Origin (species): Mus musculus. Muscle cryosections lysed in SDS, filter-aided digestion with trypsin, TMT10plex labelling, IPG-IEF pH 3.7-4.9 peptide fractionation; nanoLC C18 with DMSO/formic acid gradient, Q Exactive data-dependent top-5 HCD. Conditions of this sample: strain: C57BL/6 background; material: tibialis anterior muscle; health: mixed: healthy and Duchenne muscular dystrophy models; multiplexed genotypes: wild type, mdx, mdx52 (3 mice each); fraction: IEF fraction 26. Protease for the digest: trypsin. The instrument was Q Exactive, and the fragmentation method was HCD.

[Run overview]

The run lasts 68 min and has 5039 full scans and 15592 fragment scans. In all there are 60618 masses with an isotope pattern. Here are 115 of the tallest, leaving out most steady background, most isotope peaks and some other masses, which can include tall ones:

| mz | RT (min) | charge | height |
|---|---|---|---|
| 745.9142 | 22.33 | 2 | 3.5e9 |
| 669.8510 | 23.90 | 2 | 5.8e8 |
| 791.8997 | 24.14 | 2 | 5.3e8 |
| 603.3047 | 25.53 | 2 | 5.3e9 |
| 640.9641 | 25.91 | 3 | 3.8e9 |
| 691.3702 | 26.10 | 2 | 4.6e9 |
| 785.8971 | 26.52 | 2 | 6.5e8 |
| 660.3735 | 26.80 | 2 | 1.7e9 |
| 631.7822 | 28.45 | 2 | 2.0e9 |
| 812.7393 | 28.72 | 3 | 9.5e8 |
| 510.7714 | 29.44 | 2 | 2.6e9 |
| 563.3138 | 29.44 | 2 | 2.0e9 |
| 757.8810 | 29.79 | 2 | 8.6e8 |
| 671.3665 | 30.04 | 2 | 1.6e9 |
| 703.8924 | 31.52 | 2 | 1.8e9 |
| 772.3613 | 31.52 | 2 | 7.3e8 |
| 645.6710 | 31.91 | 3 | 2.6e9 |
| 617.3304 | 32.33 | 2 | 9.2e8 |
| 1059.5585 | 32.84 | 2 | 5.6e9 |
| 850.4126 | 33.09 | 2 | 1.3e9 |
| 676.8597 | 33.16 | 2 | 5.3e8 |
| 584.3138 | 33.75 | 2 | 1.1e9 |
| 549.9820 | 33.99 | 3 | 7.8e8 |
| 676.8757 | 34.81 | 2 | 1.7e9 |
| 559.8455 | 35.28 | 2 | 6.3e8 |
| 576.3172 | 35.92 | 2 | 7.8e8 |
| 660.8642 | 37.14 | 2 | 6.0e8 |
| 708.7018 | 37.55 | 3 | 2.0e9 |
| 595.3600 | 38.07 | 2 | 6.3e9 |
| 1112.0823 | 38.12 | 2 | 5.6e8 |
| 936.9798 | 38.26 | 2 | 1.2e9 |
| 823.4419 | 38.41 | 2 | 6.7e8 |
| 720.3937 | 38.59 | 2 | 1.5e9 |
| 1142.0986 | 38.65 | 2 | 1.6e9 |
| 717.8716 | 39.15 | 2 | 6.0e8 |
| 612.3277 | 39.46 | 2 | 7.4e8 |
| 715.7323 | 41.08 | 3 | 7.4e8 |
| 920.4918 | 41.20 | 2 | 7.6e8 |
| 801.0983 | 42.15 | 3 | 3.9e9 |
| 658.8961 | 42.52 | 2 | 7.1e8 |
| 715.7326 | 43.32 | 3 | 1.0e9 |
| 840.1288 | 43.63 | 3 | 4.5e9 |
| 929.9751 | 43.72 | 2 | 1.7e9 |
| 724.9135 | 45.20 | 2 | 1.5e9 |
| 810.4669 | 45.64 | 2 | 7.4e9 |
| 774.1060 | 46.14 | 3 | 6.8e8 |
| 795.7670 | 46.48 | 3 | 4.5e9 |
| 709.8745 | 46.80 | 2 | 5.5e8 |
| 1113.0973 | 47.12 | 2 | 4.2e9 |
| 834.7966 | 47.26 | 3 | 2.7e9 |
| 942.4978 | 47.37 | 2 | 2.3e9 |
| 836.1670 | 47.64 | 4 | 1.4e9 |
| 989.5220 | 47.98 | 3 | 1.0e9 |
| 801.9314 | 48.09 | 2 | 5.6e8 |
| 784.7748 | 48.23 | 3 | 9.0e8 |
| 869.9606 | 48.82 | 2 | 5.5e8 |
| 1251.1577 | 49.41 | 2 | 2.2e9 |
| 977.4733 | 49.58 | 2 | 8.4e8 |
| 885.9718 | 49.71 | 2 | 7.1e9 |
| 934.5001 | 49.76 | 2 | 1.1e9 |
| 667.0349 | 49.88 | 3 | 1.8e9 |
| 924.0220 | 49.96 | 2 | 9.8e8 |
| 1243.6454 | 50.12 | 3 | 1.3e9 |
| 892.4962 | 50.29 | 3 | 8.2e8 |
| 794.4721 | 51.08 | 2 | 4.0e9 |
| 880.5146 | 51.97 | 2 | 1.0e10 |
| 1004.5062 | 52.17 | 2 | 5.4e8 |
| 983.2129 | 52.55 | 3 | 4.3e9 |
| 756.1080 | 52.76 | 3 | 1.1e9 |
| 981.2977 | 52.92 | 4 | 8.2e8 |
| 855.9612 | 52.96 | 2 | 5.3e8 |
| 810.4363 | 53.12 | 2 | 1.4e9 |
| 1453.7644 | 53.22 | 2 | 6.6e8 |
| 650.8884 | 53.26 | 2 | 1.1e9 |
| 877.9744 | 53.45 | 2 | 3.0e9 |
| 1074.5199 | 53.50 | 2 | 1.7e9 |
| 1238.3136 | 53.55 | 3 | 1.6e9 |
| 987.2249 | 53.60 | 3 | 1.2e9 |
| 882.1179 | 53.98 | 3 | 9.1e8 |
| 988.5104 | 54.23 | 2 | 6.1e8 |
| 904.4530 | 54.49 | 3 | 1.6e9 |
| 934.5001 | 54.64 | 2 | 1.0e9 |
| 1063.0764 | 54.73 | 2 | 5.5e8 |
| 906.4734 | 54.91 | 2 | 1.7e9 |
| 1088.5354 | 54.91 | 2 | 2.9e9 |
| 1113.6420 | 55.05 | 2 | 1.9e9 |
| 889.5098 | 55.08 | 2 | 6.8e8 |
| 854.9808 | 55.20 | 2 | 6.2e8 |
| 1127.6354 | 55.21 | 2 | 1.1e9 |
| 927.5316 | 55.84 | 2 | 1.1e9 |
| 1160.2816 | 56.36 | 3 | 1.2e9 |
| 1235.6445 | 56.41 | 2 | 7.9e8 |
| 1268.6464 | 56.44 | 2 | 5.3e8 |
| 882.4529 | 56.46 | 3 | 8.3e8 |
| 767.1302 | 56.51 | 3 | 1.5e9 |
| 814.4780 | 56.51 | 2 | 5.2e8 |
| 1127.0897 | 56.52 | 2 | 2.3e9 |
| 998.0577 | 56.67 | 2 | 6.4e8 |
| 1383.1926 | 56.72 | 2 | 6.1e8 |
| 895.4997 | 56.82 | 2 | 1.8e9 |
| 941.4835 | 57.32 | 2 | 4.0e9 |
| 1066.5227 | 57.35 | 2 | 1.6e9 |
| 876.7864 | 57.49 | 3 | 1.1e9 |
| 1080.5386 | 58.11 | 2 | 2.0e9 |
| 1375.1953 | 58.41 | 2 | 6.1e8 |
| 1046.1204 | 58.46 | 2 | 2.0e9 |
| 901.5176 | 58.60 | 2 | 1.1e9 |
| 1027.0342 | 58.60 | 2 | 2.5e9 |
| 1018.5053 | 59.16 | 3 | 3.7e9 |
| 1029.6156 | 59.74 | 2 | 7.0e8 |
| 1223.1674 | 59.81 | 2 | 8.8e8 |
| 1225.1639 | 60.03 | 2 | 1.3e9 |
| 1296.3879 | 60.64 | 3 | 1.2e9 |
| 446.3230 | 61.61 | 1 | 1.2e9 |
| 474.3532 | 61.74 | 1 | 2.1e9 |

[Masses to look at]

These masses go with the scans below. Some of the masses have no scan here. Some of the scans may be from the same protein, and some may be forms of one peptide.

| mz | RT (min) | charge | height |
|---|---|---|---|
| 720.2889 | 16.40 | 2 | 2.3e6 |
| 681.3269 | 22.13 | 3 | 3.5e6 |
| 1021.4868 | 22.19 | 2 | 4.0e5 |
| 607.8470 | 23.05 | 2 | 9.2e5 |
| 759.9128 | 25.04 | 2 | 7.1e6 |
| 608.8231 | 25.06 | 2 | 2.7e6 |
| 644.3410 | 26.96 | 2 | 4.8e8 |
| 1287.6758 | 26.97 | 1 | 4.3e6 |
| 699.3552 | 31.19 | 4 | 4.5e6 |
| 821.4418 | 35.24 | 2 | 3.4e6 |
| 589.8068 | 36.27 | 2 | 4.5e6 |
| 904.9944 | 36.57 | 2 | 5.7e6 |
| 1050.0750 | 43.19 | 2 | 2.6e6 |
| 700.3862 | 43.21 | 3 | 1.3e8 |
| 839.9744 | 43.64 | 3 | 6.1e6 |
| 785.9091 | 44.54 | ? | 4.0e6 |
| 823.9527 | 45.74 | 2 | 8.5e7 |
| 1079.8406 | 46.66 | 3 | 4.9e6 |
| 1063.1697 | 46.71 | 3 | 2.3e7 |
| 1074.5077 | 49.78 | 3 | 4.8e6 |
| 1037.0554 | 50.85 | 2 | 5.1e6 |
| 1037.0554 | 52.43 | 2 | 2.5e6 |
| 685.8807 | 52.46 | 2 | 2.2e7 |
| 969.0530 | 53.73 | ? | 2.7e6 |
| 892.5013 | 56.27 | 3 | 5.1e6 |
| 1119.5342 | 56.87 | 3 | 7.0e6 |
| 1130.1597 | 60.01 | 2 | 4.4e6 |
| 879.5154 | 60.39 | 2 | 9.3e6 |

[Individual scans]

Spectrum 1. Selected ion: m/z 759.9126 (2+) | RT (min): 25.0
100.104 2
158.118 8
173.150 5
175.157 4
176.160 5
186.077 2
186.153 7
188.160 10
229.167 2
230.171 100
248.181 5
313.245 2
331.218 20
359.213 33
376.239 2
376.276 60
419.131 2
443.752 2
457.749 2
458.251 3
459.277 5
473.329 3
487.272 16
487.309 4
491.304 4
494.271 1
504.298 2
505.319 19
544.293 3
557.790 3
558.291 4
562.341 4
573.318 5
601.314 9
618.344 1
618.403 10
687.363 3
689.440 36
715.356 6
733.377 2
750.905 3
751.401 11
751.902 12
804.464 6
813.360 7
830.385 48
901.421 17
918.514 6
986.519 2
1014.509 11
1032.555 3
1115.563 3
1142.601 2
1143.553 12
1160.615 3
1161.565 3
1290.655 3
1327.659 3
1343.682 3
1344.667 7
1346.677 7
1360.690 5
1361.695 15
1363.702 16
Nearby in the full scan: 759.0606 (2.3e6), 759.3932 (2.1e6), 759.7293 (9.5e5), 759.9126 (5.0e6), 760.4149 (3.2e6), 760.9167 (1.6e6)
What each peak is:
230.17 → cleaved tag
376.28 → y1
830.39 → b5
689.44 → y4
359.21 → b1
331.22 → a1
505.32 → y2
901.42 → b6
487.27 → b2
1143.55 → b8
751.90 → p-NH3 2+ isotope
1014.51 → b7
751.40 → p-NH3 2+
618.40 → y3
601.31 → b3
813.36 → b5-NH3
715.36 → b4
804.46 → y5
918.51 → y6
459.28 → a2
573.32 → a3
487.31 → y2-H2O
750.91 → p-H2O 2+
1160.62 → y8
1032.56 → y7
687.36 → a4
1142.60 → y8-H2O
Suggested sequence: [TMT6plex]-EQNNDALEK[TMT6plex]
Chance of being right: 99%

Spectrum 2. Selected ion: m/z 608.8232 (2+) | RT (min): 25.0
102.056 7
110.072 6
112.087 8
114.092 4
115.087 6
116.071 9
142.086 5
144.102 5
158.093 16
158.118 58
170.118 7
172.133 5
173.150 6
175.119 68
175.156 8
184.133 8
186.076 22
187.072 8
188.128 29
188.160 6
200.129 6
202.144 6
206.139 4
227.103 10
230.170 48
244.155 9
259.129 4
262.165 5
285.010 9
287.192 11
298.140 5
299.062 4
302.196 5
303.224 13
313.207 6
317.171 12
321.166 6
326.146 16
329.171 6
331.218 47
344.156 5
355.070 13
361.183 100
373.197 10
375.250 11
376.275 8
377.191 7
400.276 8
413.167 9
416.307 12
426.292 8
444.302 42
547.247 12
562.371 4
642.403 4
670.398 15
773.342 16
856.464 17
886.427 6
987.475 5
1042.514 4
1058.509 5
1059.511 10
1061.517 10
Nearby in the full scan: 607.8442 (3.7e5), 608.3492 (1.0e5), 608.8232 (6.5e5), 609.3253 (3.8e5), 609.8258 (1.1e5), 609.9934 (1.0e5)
What each peak is:
361.18 → y3
175.12 → y1
230.17 → cleaved tag
331.22 → b1
444.30 → b2
856.46 → b6
158.09 → y1-NH3
773.34 → y7
670.40 → b4
303.22 → a1
547.25 → y5
416.31 → a2
227.10 → internal PE
413.17 → internal PEAD
112.09 → R-NH3 immonium
426.29 → b2-H2O
187.07 → internal AD
102.06 → E immonium
886.43 → y8
344.16 → y3-NH3
298.14 → internal PEA
642.40 → a4
Suggested sequence: [TMT6plex]-TLPEADGER
Chance of being right: 98%

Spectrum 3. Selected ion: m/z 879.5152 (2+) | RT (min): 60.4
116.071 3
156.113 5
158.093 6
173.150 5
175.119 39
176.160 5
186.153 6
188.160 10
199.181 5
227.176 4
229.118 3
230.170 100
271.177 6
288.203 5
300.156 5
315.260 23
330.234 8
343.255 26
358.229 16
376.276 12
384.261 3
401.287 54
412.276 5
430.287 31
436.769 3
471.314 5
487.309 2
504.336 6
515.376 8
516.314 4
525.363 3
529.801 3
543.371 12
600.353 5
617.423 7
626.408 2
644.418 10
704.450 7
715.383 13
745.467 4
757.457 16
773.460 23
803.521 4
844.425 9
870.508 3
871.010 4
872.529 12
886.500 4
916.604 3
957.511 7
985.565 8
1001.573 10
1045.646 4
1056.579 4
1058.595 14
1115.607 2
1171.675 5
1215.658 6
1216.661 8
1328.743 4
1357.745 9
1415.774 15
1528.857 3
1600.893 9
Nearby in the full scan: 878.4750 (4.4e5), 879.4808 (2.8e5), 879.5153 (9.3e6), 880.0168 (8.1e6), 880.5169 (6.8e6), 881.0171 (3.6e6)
What each peak is:
230.17 → cleaved tag
401.29 → y3
175.12 → y1
430.29 → b2
343.26 → b1
773.46 → b5
315.26 → a1
757.46 → y7
1415.77 → y13
1058.60 → b8
543.37 → b3
872.53 → b6
1001.57 → b7
644.42 → b4
1357.75 → b11
515.38 → a3
1216.66 → y11 isotope
985.57 → y9
158.09 → y1-NH3
271.18 → y2-NH3
1215.66 → y11
412.28 → b2-H2O
199.18 → internal LI-CO
300.16 → internal EGL
1171.68 → b9
288.20 → y2
886.50 → y8
1328.74 → y12
745.47 → a5
871.01 → p-H2O 2+ isotope
516.31 → y4
227.18 → internal LI
229.12 → internal EV
525.36 → b3-H2O
870.51 → p-H2O 2+
384.26 → y3-NH3
626.41 → b4-H2O
Suggested sequence: [TMT6plex]-LSLTEVEGLADLIR
Chance of being right: 99%

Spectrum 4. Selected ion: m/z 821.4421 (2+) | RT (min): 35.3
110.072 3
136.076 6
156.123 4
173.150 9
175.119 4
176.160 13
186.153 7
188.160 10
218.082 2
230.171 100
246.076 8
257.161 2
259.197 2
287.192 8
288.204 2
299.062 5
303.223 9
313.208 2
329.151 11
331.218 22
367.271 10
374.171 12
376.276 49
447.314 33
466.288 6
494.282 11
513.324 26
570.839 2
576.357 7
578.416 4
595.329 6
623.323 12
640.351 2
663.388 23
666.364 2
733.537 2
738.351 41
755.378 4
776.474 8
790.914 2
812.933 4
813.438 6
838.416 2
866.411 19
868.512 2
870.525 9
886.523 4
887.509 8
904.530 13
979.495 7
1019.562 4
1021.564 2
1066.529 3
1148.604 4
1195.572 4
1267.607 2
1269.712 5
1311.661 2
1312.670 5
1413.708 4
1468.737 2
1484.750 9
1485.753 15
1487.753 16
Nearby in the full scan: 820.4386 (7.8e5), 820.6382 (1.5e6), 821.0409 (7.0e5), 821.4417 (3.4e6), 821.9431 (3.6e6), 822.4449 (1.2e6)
What each peak is:
230.17 → cleaved tag
376.28 → y1
738.35 → b4
447.31 → y2
663.39 → y4
331.22 → b1
866.41 → b5
904.53 → y6
623.32 → b3
494.28 → b2
303.22 → a1
776.47 → y5
887.51 → y6-NH3
576.36 → y3
979.50 → b6
136.08 → Y immonium
595.33 → a3
813.44 → p-NH3 2+ isotope
466.29 → a2
1148.60 → y8
1019.56 → y7
1195.57 → b8
812.93 → p-NH3 2+
886.52 → y6-H2O
1066.53 → b7
838.42 → a5
1311.66 → y9
Suggested sequence: [TMT6plex]-TYEDQLSEAK[TMT6plex]
Chance of being right: 99%

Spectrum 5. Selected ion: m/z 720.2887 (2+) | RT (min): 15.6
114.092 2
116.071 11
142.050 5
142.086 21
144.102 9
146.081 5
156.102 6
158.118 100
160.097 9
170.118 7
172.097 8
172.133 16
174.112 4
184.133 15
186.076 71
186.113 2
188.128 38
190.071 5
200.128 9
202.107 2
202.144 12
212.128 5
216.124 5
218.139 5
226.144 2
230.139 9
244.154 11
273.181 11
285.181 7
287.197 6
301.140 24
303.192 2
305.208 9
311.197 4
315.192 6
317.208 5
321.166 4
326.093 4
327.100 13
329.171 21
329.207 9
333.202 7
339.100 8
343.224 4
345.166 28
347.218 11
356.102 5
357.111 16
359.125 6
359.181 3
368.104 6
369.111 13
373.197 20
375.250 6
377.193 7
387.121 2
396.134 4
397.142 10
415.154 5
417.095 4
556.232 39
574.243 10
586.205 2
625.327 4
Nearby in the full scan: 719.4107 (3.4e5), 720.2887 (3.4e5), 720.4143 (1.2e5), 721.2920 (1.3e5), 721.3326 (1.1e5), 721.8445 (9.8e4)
What each peak is: -
Suggested sequence: no confident match

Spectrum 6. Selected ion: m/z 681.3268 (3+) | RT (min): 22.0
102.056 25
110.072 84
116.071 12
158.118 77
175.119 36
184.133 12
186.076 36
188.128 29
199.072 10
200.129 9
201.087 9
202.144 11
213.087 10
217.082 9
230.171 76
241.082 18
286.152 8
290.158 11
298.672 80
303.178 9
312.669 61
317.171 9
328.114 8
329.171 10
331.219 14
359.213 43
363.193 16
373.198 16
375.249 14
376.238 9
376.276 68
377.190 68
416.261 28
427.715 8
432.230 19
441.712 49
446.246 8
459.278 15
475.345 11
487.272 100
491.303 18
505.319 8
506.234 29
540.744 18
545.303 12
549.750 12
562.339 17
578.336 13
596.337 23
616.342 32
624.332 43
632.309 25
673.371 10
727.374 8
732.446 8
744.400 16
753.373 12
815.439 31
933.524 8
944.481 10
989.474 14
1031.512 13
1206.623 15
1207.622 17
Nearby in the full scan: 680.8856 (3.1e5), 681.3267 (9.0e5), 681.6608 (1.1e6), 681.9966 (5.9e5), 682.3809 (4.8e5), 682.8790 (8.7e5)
What each peak is:
487.27 → b2
110.07 → H immonium
230.17 → cleaved tag
377.19 → b4 2+
312.67 → b3 2+
441.71 → b5 2+
359.21 → b1
624.33 → b3
175.12 → y1
616.34 → y5
815.44 → y7
506.23 → b6 2+
416.26 → y3
102.06 → E immonium
596.34 → a3
540.74 → b7-H2O 2+
744.40 → y6
459.28 → a2
331.22 → a1
1031.51 → y9
753.37 → b4
549.75 → b7 2+
545.30 → y4
199.07 → internal ES-H2O
944.48 → y8
303.18 → y2
217.08 → internal ES
201.09 → internal EA
286.15 → y2-NH3
727.37 → y6-NH3
Suggested sequence: [TMT6plex]-EQHEEESEAQAELQR
Chance of being right: 99%

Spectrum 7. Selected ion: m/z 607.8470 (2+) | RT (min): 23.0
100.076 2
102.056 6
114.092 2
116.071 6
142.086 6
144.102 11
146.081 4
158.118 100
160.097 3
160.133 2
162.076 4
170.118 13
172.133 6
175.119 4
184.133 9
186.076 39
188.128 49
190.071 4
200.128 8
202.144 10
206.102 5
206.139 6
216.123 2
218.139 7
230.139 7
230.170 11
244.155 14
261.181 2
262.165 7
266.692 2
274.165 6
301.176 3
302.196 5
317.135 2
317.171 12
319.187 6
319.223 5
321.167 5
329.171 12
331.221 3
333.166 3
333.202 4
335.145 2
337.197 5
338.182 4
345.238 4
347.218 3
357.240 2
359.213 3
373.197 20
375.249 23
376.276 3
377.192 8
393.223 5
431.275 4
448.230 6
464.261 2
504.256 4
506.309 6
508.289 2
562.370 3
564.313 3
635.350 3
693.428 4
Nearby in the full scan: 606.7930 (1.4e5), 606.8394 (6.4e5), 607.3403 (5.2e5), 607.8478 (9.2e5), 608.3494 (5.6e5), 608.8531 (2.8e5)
What each peak is: -
Suggested sequence: no confident match

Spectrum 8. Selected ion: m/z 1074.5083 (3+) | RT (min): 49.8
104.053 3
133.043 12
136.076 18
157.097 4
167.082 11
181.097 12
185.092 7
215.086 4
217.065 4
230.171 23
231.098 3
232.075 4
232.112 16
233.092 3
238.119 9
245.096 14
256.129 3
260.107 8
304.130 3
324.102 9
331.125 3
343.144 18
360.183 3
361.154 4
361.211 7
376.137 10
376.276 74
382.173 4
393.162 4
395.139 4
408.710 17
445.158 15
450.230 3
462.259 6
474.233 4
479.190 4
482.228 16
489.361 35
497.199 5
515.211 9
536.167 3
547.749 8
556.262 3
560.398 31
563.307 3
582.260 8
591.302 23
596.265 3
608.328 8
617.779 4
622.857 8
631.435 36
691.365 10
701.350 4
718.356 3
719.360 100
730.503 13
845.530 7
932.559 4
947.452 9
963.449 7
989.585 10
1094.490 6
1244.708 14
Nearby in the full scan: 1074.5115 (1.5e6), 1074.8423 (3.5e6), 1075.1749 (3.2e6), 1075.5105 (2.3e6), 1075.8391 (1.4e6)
What each peak is:
719.36 → b4
376.28 → y1
631.44 → y4
489.36 → y2
560.40 → y3
591.30 → b3
230.17 → cleaved tag
343.14 → internal C[Carbamidomethyl]VT-H2O
136.08 → Y immonium
232.11 → internal C[Carbamidomethyl]V-CO
1244.71 → y11
245.10 → internal PM[Oxidation]
730.50 → y5
133.04 → C(cam) immonium
167.08 → internal PS-H2O
376.14 → internal PM[Oxidation]M
691.37 → a4
989.59 → y8
324.10 → internal YC[Carbamidomethyl]
515.21 → internal PSAGSD
238.12 → internal PSA-H2O
260.11 → internal C[Carbamidomethyl]V
622.86 → y11 2+
361.21 → b1
845.53 → y6
185.09 → internal PS
963.45 → b6
462.26 → b2
1094.49 → b7
232.08 → internal C[Carbamidomethyl]A
157.10 → internal PS-CO
395.14 → internal C[Carbamidomethyl]AY
701.35 → b4-H2O
932.56 → y7
361.15 → internal C[Carbamidomethyl]VT
256.13 → internal PSA
563.31 → a3
536.17 → internal PM[Oxidation]MC[Carbamidomethyl]
231.10 → internal TE
331.13 → internal AGSD
104.05 → M immonium
Suggested sequence: [TMT6plex]-MTEQPM[Oxidation]MC[Carbamidomethyl]AYC[Carbamidomethyl]VTEPSAGSDVAAIK[TMT6plex]
Chance of being right: 55%
Close rivals: [TMT6plex]-MTEQPMM[Oxidation]C[Carbamidomethyl]AYC[Carbamidomethyl]VTEPSAGSDVAAIK[TMT6plex], 40%
These differ only in where the modification sits.

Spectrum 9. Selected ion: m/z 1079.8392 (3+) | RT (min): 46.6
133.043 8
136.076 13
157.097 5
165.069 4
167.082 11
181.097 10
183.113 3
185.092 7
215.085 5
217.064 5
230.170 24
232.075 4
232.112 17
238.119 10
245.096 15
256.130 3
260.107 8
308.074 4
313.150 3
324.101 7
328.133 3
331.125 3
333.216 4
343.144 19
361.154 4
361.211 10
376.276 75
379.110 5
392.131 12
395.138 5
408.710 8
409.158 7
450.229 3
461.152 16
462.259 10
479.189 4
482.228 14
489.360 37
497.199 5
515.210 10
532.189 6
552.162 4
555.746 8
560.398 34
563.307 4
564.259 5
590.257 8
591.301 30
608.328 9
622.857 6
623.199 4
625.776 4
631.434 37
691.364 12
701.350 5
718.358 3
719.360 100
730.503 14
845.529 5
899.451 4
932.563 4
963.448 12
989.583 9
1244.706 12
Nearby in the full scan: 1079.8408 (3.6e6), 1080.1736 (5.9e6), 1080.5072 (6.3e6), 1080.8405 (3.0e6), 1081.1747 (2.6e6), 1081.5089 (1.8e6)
What each peak is:
719.36 → b4
376.28 → y1
631.43 → y4
489.36 → y2
560.40 → y3
591.30 → b3
230.17 → cleaved tag
343.14 → internal C[Carbamidomethyl]VT-H2O
232.11 → internal C[Carbamidomethyl]V-CO
245.10 → internal PM[Oxidation]
730.50 → y5
136.08 → Y immonium
1244.71 → y11
691.36 → a4
963.45 → b6
392.13 → internal PM[Oxidation]M[Oxidation]
167.08 → internal PS-H2O
515.21 → internal PSAGSD
361.21 → b1
238.12 → internal PSA-H2O
462.26 → b2
989.58 → y8
133.04 → C(cam) immonium
260.11 → internal C[Carbamidomethyl]V
185.09 → internal PS
324.10 → internal YC[Carbamidomethyl]
622.86 → y11 2+
845.53 → y6
395.14 → internal C[Carbamidomethyl]AY
701.35 → b4-H2O
157.10 → internal PS-CO
379.11 → internal M[Oxidation]C[Carbamidomethyl]A
361.15 → internal C[Carbamidomethyl]VT
552.16 → internal PM[Oxidation]M[Oxidation]C[Carbamidomethyl]
232.08 → internal C[Carbamidomethyl]A
563.31 → a3
623.20 → internal PM[Oxidation]M[Oxidation]C[Carbamidomethyl]A
308.07 → internal M[Oxidation]C[Carbamidomethyl]
932.56 → y7
333.22 → a1
899.45 → b6-CH4SO
313.15 → internal PSAG
256.13 → internal PSA
331.13 → internal AGSD
Suggested sequence: [TMT6plex]-MTEQPM[Oxidation]M[Oxidation]C[Carbamidomethyl]AYC[Carbamidomethyl]VTEPSAGSDVAAIK[TMT6plex]
Chance of being right: 99%

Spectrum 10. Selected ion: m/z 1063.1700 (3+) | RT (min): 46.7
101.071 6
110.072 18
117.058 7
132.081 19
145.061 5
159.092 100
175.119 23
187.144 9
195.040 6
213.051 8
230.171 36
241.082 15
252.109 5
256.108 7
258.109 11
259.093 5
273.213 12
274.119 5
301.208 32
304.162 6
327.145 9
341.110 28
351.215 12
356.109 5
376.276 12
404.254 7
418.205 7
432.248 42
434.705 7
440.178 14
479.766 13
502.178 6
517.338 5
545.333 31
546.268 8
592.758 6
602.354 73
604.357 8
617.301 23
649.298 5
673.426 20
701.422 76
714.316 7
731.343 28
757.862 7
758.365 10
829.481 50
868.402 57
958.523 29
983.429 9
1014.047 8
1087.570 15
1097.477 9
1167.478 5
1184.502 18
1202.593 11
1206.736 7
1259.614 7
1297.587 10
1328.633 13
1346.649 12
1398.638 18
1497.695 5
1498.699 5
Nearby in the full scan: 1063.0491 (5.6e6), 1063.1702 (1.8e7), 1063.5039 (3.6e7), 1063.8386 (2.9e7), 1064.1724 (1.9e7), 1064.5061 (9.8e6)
What each peak is:
159.09 → W immonium
701.42 → b5
602.35 → b4
868.40 → y7
829.48 → b6
432.25 → b2
230.17 → cleaved tag
301.21 → b1
545.33 → b3
958.52 → b7
731.34 → y6
175.12 → y1
617.30 → y5
673.43 → a5
1184.50 → y10
1398.64 → y12
110.07 → H immonium
1087.57 → b8
241.08 → internal EE-H2O
1328.63 → b11-H2O
273.21 → a1
1346.65 → b11
1202.59 → b9
258.11 → internal QE
1297.59 → y11
983.43 → y8
1097.48 → y9
546.27 → y4
256.11 → internal SW-H2O
434.71 → y7 2+
714.32 → y6-NH3
418.21 → y3
404.25 → a2
1259.61 → b10
592.76 → y10 2+
101.07 → Q immonium
304.16 → y2
502.18 → internal QEED
517.34 → a3
1167.48 → y10-NH3
649.30 → y11 2+
274.12 → internal SW
252.11 → internal HN
145.06 → internal GS
259.09 → internal EE
1498.70 → y13 isotope
1497.70 → y13
Suggested sequence: [TMT6plex]-AMLGVQEEDGSWSAVTLSNDHNAQNER
Chance of being right: 99%

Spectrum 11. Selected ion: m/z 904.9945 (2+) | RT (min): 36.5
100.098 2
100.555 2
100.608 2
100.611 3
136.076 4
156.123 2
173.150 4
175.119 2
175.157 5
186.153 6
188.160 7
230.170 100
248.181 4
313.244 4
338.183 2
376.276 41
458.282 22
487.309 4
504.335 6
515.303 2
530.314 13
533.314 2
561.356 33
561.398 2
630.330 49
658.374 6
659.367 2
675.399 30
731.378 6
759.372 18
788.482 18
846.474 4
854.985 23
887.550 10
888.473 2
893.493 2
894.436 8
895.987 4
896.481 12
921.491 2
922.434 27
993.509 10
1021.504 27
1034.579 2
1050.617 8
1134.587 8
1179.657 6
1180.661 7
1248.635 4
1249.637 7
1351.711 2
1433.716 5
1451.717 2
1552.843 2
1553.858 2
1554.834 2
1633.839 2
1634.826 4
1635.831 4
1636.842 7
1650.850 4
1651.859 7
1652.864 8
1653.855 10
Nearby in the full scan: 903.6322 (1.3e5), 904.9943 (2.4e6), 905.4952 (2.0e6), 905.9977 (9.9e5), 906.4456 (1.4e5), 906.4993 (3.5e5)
What each peak is:
230.17 → cleaved tag
630.33 → b3
376.28 → y1
561.36 → y3
675.40 → y4
922.43 → b5
1021.50 → b6
458.28 → b1
759.37 → b4
788.48 → y5
896.48 → p-NH3 2+
993.51 → a6
887.55 → y6
1134.59 → b7
894.44 → a5
1050.62 → y7
1180.66 → y8 isotope
658.37 → y4-NH3
731.38 → a4
1179.66 → y8
504.34 → y2
1433.72 → b10
487.31 → a2
136.08 → Y immonium
895.99 → p-H2O 2+
1248.64 → b8
1351.71 → y10
515.30 → b2
Suggested sequence: [TMT6plex]-K[Succinyl]GDEYVINGQK[TMT6plex]
Chance of being right: 90%

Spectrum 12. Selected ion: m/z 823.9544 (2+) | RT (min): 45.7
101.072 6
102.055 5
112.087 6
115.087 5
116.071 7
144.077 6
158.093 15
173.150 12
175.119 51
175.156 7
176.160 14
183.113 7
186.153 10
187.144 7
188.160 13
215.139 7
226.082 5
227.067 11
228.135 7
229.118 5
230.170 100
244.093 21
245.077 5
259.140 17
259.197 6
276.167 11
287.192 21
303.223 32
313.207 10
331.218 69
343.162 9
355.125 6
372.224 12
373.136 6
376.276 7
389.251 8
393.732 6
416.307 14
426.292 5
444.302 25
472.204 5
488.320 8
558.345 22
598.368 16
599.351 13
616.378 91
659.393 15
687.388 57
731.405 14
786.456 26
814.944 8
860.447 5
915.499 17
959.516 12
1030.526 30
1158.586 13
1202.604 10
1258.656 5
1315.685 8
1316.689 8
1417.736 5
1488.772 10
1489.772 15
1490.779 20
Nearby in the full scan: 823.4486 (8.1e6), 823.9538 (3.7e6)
What each peak is:
230.17 → cleaved tag
331.22 → b1
175.12 → y1
303.22 → a1
444.30 → y3
558.35 → y4
158.09 → y1-NH3
313.21 → y2-H2O
1202.60 → b7
1316.69 → b8 isotope
1315.69 → b8
814.94 → p-NH3 2+
112.09 → R-NH3 immonium
426.29 → y3-H2O
Suggested sequence: [TMT6plex]-TDWHRYNLRR at M+1
Chance of being right: 60%
Close rivals: [TMT6plex]-TWTAADLAAQITR, 15%; other, 25%
More than one sequence is compatible with the scan.

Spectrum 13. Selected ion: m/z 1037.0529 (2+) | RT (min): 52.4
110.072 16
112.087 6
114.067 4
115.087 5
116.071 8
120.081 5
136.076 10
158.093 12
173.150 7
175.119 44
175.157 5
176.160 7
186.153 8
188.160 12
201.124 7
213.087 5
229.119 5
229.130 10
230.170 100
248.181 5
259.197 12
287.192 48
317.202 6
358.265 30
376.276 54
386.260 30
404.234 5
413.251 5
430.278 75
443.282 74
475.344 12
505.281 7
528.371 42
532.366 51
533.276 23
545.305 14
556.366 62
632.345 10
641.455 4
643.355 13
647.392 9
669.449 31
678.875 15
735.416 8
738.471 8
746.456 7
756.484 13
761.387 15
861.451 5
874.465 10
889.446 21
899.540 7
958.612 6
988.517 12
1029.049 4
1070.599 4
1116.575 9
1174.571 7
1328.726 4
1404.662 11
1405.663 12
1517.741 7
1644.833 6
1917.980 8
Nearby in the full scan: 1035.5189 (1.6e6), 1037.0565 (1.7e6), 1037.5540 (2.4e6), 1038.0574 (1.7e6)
What each peak is:
230.17 → cleaved tag
430.28 → y4
443.28 → b3
556.37 → b4
287.19 → b1
175.12 → y1
528.37 → a4
669.45 → b5
358.27 → a2
386.26 → b2
545.31 → y5
756.48 → b6
1405.66 → y13 isotope
259.20 → a1
158.09 → y1-NH3
1404.66 → y13
229.13 → y2-NH3
874.47 → y8
738.47 → b6-H2O
201.12 → internal IS
899.54 → b7
1517.74 → y14
1174.57 → y11
112.09 → R-NH3 immonium
413.25 → y4-NH3
229.12 → internal VE
1070.60 → b9
641.46 → a5
Suggested sequence: [TMT6plex]-GVGIISE[Methyl]GNETVEDIAAR
Chance of being right: 90%

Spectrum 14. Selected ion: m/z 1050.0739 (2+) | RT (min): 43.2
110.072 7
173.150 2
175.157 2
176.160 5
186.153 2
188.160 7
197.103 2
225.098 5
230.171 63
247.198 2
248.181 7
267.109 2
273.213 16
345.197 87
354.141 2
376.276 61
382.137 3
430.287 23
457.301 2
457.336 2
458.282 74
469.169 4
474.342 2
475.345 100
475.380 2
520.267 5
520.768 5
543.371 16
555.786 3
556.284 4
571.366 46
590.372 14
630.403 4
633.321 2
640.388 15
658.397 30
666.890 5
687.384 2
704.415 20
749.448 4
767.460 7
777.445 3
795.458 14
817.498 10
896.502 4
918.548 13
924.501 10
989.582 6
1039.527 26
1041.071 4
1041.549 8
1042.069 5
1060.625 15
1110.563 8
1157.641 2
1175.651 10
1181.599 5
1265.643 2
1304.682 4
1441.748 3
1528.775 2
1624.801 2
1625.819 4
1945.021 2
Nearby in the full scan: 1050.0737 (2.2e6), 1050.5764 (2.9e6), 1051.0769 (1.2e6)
What each peak is:
475.35 → y2
345.20 → b1
458.28 → b2
230.17 → cleaved tag
376.28 → y1
571.37 → b3
658.40 → b4
1039.53 → b7
430.29 → a2
704.42 → y4
543.37 → a3
1060.63 → y8
640.39 → b4-H2O
795.46 → b5
590.37 → y3
918.55 → y6
924.50 → b6
817.50 → y5
1175.65 → y9
1110.56 → b8
767.46 → a5
110.07 → H immonium
989.58 → y7
225.10 → internal SH
520.77 → b7 2+ isotope
520.27 → b7 2+
1181.60 → b9
630.40 → a4
896.50 → a6
1304.68 → y10
469.17 → internal SHED
1041.07 → p-H2O 2+
555.79 → b8 2+
382.14 → internal HED
777.45 → b5-H2O
1441.75 → y11
1624.80 → b13
1528.78 → y12
354.14 → internal SHE
197.10 → internal SH-CO
687.38 → y4-NH3
457.34 → y2-H2O
1157.64 → y9-H2O
267.11 → internal HE
Suggested sequence: [TMT6plex]-DLLSHEDAATLNDVK[TMT6plex]
Chance of being right: 99%

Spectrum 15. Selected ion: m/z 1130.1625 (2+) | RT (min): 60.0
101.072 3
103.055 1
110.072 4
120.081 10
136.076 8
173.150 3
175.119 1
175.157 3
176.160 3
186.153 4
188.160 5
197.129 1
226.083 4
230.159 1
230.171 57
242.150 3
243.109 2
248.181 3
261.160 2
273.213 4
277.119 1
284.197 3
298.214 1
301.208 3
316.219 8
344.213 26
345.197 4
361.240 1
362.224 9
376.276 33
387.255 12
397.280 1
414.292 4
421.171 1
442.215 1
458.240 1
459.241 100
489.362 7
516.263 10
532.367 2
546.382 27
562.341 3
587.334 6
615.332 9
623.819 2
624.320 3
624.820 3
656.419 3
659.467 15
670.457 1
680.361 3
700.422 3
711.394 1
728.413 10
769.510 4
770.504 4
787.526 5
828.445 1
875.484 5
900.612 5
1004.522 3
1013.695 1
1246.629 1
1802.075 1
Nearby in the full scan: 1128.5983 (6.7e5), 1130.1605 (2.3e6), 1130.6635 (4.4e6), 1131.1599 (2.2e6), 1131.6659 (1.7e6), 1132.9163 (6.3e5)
What each peak is:
459.24 → b2
230.17 → cleaved tag
376.28 → y1
546.38 → y3
344.21 → b1
659.47 → y4
120.08 → F immonium
516.26 → b3
728.41 → b5
615.33 → b4
316.22 → a1
489.36 → y2
587.33 → a4
787.53 → y5
900.61 → y6
875.48 → b6
770.50 → y5-NH3
1004.52 → b7
101.07 → Q immonium
700.42 → a5
242.15 → internal QL
284.20 → internal IGL
261.16 → internal LF
243.11 → internal NQ
1013.70 → y7
277.12 → internal FE
711.39 → b5-NH3
1246.63 → b9
442.22 → b2-NH3
Suggested sequence: [TMT6plex]-NN[Deamidated]GVLFENQLLQIGLK[TMT6plex]
Chance of being right: 95%

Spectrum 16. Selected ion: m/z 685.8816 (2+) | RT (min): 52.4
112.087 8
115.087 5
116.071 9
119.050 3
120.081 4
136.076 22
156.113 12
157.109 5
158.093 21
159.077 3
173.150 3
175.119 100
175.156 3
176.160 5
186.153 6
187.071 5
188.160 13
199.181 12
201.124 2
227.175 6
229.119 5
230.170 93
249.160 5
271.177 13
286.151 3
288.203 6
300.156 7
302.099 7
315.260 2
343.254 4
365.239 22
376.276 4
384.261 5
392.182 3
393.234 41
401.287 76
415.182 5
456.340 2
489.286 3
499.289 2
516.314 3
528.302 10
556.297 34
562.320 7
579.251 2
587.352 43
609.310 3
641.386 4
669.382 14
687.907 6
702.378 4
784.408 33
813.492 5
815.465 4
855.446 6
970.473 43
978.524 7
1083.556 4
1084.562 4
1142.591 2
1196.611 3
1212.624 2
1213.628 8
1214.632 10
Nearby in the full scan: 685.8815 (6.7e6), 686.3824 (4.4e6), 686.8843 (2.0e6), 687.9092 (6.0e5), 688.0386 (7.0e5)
What each peak is:
175.12 → y1
230.17 → cleaved tag
401.29 → y3
970.47 → b6
587.35 → y5
393.23 → b1
556.30 → b2
784.41 → b4
365.24 → a1
136.08 → Y immonium
158.09 → y1-NH3
669.38 → b3
271.18 → y2-NH3
199.18 → internal LL-CO
528.30 → a2
112.09 → R-NH3 immonium
302.10 → internal DAD
300.16 → internal IDA
978.52 → y8
288.20 → y2
227.18 → internal LL
855.45 → b5
415.18 → internal IDAD
229.12 → internal ID
157.11 → y1-H2O
384.26 → y3-NH3
187.07 → internal DA
641.39 → a3
1084.56 → b7 isotope
1083.56 → b7
702.38 → y6
815.47 → y7
392.18 → internal YID
159.08 → internal DA-CO
516.31 → y4
201.12 → internal ID-CO
499.29 → y4-NH3
Suggested sequence: [TMT6plex]-YYIDADLLR
Chance of being right: 99%

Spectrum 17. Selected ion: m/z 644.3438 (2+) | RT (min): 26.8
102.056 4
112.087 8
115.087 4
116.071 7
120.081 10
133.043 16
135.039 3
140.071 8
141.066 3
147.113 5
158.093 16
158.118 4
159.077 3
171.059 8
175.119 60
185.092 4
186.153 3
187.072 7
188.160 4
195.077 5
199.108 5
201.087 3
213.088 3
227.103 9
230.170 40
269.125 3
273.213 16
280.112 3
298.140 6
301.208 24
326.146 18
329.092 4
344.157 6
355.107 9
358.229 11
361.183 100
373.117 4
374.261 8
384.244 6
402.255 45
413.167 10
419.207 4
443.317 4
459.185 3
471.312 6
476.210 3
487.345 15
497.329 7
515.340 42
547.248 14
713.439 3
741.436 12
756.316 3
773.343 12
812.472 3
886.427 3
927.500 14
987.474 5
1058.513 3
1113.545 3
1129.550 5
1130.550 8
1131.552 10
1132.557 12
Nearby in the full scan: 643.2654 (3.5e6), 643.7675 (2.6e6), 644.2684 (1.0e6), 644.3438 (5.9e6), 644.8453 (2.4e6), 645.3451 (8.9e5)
Against scan 2, the neutral mass is about 71.04 Da heavier. Shared peaks include that scan's y1, y3, y5, y7 and y8. Moved by the same mass: that scan's b1 to 402.26 (b2 here), b2 to 515.34 (b3 here), b4 to 741.44 (b5 here), b6 to 927.50 (b7 here).
What each peak is:
361.18 → y3
175.12 → y1
402.26 → b2
515.34 → b3
230.17 → cleaved tag
301.21 → b1
158.09 → y1-NH3
273.21 → a1
487.35 → a3
927.50 → b7
547.25 → y5
773.34 → y7
741.44 → b5
413.17 → internal PEAD
227.10 → internal PE
374.26 → a2
112.09 → R-NH3 immonium
497.33 → b3-H2O
187.07 → internal AD
384.24 → b2-H2O
344.16 → y3-NH3
298.14 → internal PEA
987.47 → y9
199.11 → internal PE-CO
102.06 → E immonium
756.32 → y7-NH3
713.44 → a5
201.09 → internal EA
812.47 → b6
159.08 → internal AD-CO
886.43 → y8
459.19 → y4-NH3
476.21 → y4
Suggested sequence: [TMT6plex]-ATLPEADGER
Chance of being right: 99%

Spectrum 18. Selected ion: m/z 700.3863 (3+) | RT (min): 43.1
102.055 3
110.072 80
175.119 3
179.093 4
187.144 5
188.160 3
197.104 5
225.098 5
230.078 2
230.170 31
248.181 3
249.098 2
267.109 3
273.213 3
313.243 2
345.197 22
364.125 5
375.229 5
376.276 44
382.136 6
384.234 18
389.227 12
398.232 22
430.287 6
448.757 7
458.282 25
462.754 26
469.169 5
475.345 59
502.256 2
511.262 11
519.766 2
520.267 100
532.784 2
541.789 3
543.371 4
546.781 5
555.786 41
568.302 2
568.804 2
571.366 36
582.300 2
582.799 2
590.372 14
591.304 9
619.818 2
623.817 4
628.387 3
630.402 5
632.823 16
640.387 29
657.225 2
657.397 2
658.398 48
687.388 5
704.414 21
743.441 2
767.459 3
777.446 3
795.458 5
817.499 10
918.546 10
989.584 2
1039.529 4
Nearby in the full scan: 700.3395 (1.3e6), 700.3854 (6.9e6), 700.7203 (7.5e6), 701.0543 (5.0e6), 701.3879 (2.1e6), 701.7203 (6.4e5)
Same neutral mass as scan 14, in a different charge state and at about the same time. Shared peaks include that scan's b8 2+, y1, y2, y3, y4, y5, y6 and y7.
What each peak is:
520.27 → b7 2+
110.07 → H immonium
475.35 → y2
658.40 → b4
376.28 → y1
555.79 → b8 2+
571.37 → b3
230.17 → cleaved tag
640.39 → b4-H2O
462.75 → b6 2+
458.28 → b2
398.23 → b5 2+
345.20 → b1
704.41 → y4
632.82 → b10-H2O 2+
590.37 → y3
389.23 → b5-H2O 2+
511.26 → b7-H2O 2+
918.55 → y6
817.50 → y5
591.30 → b9 2+
430.29 → a2
382.14 → internal HED
795.46 → b5
225.10 → internal SH
546.78 → b8-H2O 2+
469.17 → internal SHED
687.39 → y4-NH3
364.13 → internal HED-H2O
630.40 → a4
197.10 → internal SH-CO
543.37 → a3
1039.53 → b7
267.11 → internal HE
767.46 → a5
777.45 → b5-H2O
102.06 → E immonium
989.58 → y7
582.80 → b9-H2O 2+ isotope
249.10 → internal HE-H2O
582.30 → b9-H2O 2+
230.08 → internal ND
Suggested sequence: [TMT6plex]-DLLSHEDAATLNDVK[TMT6plex]
Chance of being right: 99%

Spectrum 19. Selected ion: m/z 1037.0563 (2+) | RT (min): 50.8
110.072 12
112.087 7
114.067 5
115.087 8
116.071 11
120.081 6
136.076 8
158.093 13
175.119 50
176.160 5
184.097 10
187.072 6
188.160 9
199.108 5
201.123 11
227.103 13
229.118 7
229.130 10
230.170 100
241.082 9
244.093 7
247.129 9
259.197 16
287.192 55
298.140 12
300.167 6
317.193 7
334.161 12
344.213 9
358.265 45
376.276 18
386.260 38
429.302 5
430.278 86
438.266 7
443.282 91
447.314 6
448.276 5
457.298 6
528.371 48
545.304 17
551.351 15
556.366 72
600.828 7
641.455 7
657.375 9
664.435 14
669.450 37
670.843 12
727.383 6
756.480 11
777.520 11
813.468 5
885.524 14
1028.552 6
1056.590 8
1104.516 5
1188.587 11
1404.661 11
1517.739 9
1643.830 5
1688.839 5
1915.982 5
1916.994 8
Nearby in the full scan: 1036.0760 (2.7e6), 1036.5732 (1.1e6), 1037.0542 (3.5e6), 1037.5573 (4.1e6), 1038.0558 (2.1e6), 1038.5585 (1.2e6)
What each peak is:
230.17 → cleaved tag
443.28 → b3
430.28 → y4
556.37 → b4
287.19 → b1
175.12 → y1
528.37 → a4
358.27 → a2
386.26 → b2
669.45 → b5
545.30 → y5
259.20 → a1
885.52 → b7
158.09 → y1-NH3
1404.66 → y13
756.48 → b6
1188.59 → y11
201.12 → internal IS
229.13 → y2-NH3
1517.74 → y14
1056.59 → b9
317.19 → y3
641.46 → a5
229.12 → internal VE
112.09 → R-NH3 immonium
187.07 → internal EG
300.17 → y3-NH3
1643.83 → b14
Suggested sequence: [TMT6plex]-GVGIISEGNE[Methyl]TVEDIAAR
Chance of being right: 45%
Close rivals: [TMT6plex]-GVGIISEGNETVE[Methyl]DIAAR, 45%; other, 10%
These differ only in where the modification sits.

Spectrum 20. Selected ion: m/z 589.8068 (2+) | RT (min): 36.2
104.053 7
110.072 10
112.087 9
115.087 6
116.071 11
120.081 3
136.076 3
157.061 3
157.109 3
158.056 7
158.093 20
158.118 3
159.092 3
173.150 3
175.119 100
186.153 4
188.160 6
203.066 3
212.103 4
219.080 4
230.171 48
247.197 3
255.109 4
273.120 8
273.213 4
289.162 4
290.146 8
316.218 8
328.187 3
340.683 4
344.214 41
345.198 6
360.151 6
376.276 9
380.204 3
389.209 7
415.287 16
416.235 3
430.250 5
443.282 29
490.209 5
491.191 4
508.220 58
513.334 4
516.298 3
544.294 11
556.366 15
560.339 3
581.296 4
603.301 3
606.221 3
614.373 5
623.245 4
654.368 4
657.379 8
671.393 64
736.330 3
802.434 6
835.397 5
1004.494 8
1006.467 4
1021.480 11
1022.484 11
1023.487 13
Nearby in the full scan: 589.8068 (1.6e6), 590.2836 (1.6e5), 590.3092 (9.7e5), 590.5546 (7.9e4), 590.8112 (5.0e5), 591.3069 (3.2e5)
What each peak is:
175.12 → y1
671.39 → b4
508.22 → y4
230.17 → cleaved tag
344.21 → b1
443.28 → b2
158.09 → y1-NH3
415.29 → a2
556.37 → b3
112.09 → R-NH3 immonium
316.22 → a1
273.12 → y2-NH3
1004.49 → b7
290.15 → y2
104.05 → M immonium
360.15 → y3-NH3
802.43 → b5
490.21 → y4-H2O
835.40 → y7
219.08 → internal MS
623.25 → y5
581.30 → p-NH3 2+
491.19 → y4-NH3
654.37 → b4-NH3
203.07 → internal SD
736.33 → y6
328.19 → internal VLD
157.11 → y1-H2O
606.22 → y5-NH3
Suggested sequence: [TMT6plex]-NVLDMSDR
Chance of being right: 99%

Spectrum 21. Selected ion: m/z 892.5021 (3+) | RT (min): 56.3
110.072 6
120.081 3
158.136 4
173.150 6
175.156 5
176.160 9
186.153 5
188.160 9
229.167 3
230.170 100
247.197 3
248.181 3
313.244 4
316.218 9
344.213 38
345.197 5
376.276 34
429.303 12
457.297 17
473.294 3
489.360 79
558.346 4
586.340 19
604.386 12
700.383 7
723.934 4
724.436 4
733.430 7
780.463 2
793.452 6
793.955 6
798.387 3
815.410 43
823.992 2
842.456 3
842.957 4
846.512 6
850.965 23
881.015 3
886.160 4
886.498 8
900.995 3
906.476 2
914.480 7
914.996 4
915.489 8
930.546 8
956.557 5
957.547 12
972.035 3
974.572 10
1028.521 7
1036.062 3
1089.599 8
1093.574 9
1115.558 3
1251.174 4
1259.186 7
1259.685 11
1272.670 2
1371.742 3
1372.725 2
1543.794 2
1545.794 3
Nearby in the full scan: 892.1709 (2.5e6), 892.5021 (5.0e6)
What each peak is:
230.17 → cleaved tag
489.36 → y2
815.41 → b5
344.21 → b1
376.28 → y1
850.97 → b11 2+
586.34 → b3
457.30 → b2
957.55 → y6-NH3
429.30 → a2
604.39 → y3
974.57 → y6
1093.57 → b15 2+
316.22 → a1
930.55 → y12 2+
915.49 → b6 isotope
1089.60 → y7
886.50 → p-NH3 3+
733.43 → y4
700.38 → b4
914.48 → b6
1028.52 → b7
793.96 → b10 2+ isotope
846.51 → y5
793.45 → b10 2+
956.56 → y6-H2O
915.00 → b12 2+
558.35 → a3
842.96 → b11-NH3 2+ isotope
724.44 → y8 2+ isotope
723.93 → y8 2+
886.16 → p-H2O 3+
842.46 → b11-NH3 2+
1115.56 → b8
1036.06 → b14 2+
473.29 → internal K[TMT6plex]D
881.02 → y11 2+
798.39 → b5-NH3
823.99 → y10 2+
906.48 → b12-NH3 2+
Suggested sequence: [TMT6plex]-NLENDVNSLK[TMT6plex]DQLEDLK[TMT6plex] at M+1
Chance of being right: 99%

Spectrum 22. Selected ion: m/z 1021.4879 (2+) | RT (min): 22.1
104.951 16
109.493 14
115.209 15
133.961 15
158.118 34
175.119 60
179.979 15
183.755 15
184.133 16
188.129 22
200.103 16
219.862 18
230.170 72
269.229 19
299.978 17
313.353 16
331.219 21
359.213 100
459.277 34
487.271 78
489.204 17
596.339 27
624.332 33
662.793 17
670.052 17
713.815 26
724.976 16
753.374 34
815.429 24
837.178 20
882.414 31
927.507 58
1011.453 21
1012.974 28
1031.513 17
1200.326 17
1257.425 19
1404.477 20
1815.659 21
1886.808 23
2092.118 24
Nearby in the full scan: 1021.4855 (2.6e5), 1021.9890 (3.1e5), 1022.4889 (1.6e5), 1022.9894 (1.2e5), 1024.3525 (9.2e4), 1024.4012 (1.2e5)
Same neutral mass as scan 6, in a different charge state and at about the same time. Recurring here: that scan's b1, b2, b3, b4, y1, y7 and y9.
What each peak is:
359.21 → b1
487.27 → b2
230.17 → cleaved tag
175.12 → y1
459.28 → a2
753.37 → b4
624.33 → b3
882.41 → b5
1012.97 → p-NH3 2+
596.34 → a3
713.82 → b10 2+
815.43 → y7
331.22 → a1
1011.45 → b6
1031.51 → y9
200.10 → internal AQ
Suggested sequence: [TMT6plex]-EQHEEESEAQAELQR
Chance of being right: 99%

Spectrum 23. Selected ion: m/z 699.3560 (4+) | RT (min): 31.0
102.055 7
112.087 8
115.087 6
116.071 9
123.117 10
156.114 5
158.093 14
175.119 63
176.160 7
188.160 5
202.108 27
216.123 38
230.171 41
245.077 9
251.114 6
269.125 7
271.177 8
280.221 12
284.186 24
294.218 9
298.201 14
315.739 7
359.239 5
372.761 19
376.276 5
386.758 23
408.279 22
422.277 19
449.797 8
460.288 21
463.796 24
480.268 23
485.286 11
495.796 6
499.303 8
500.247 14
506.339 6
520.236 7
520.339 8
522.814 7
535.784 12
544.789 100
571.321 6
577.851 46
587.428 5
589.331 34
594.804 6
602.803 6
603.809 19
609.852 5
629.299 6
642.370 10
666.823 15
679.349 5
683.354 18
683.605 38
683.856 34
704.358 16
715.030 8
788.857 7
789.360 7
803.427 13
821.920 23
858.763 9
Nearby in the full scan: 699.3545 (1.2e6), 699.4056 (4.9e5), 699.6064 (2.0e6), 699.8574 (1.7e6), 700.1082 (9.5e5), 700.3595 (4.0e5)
What each peak is:
544.79 → y9 2+
175.12 → y1
230.17 → cleaved tag
683.61 → p-CH4SO 4+ isotope
683.86 → p-CH4SO 4+ 2nd isotope
589.33 → y5
480.27 → y8 2+
386.76 → b3 2+
460.29 → y4
422.28 → b4 2+
683.35 → p-CH4SO 4+
704.36 → y6
666.82 → y11 2+
158.09 → y1-NH3
500.25 → internal DERV
803.43 → y7
535.78 → y9-H2O 2+
294.22 → b1 2+
271.18 → y2-NH3
112.09 → R-NH3 immonium
789.36 → y13 2+ isotope
788.86 → y13 2+
102.06 → E immonium
571.32 → y5-H2O
495.80 → b5 2+
587.43 → b1
359.24 → y3
609.85 → b7 2+
Suggested sequence: [TMT6plex]-K[TMT6plex]ANAM[Oxidation]LDEDEDERVDETALR
Chance of being right: 99%

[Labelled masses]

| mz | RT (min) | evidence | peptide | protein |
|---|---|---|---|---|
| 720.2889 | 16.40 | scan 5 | unknown | - |
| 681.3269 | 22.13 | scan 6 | [TMT6plex]-EQHEEESEAQAELQR | Myh7b |
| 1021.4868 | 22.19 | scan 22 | [TMT6plex]-EQHEEESEAQAELQR | Myh7b |
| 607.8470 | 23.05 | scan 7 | unknown | - |
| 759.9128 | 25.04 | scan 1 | [TMT6plex]-EQNNDALEK[TMT6plex] | Xirp2 |
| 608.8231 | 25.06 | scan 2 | [TMT6plex]-TLPEADGER | Actn2 |
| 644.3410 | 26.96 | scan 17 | [TMT6plex]-ATLPEADGER | Actn2 |
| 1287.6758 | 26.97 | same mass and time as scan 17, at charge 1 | [TMT6plex]-ATLPEADGER | Actn2 |
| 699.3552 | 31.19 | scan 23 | [TMT6plex]-K[TMT6plex]ANAM[Oxidation]LDEDEDERVDETALR | Ubac1 |
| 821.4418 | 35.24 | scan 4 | [TMT6plex]-TYEDQLSEAK[TMT6plex] | Myh7b |
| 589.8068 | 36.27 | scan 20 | [TMT6plex]-NVLDMSDR | Xirp2 |
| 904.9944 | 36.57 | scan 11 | [TMT6plex]-K[Succinyl]GDEYVINGQK[TMT6plex] | Acadm |
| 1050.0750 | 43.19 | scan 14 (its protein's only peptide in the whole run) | [TMT6plex]-DLLSHEDAATLNDVK[TMT6plex] | Mcu (rests on one peptide) |
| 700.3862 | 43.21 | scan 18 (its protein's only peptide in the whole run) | [TMT6plex]-DLLSHEDAATLNDVK[TMT6plex] | Mcu (rests on one peptide) |
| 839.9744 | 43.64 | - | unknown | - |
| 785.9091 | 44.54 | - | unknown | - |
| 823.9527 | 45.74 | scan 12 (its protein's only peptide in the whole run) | [TMT6plex]-TDWHRYNLRR at M+1 (uncertain) | Znf622, if the peptide is right (rests on one peptide) |
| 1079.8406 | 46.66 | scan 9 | [TMT6plex]-MTEQPM[Oxidation]M[Oxidation]C[Carbamidomethyl]AYC[Carbamidomethyl]VTEPSAGSDVAAIK[TMT6plex] | Acadm |
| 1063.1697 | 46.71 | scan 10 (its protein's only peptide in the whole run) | [TMT6plex]-AMLGVQEEDGSWSAVTLSNDHNAQNER | Pdp1 (rests on one peptide) |
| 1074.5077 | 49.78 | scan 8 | [TMT6plex]-MTEQPM[Oxidation]MC[Carbamidomethyl]AYC[Carbamidomethyl]VTEPSAGSDVAAIK[TMT6plex] (site uncertain) | Acadm |
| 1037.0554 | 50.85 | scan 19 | [TMT6plex]-GVGIISEGNE[Methyl]TVEDIAAR (site uncertain) | Atp1a2 (or a close relative) |
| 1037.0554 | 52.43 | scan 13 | [TMT6plex]-GVGIISE[Methyl]GNETVEDIAAR | Atp1a2 (or a close relative) |
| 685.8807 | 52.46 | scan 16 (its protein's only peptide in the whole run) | [TMT6plex]-YYIDADLLR | Nup54 (rests on one peptide) |
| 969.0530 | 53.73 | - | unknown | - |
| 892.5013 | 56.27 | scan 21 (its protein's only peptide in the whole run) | [TMT6plex]-NLENDVNSLK[TMT6plex]DQLEDLK[TMT6plex] at M+1 | Rock2 (rests on one peptide) |
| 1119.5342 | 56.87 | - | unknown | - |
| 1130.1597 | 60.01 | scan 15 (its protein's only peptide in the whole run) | [TMT6plex]-NN[Deamidated]GVLFENQLLQIGLK[TMT6plex] | Ap2a2 (rests on one peptide) |
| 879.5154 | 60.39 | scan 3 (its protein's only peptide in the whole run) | [TMT6plex]-LSLTEVEGLADLIR | Gtpbp3 (rests on one peptide) |

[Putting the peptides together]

- Scans 1 and 20: 2 peptides of Xin actin-binding repeat-containing protein 2 (Xirp2, Q4U4S6). These scans cover residues 1804-1812 and 1827-1834 of its 3784 residues.
- Scans 2 and 17: 2 peptides of Alpha-actinin-2 (Actn2, Q9JI91). These scans cover residues 563-572 of its 894 residues.
- Scans 4, 6 and 22: 2 peptides of Myosin-7B (Myh7b, A2AQP0). These scans cover residues 1258-1267 and 1352-1366 of its 1941 residues.
- Scans 8, 9 and 11: 2 peptides of Medium-chain specific acyl-CoA dehydrogenase, mitochondrial (Acadm, P45952). These scans cover residues 149-173 and 179-189 of its 421 residues.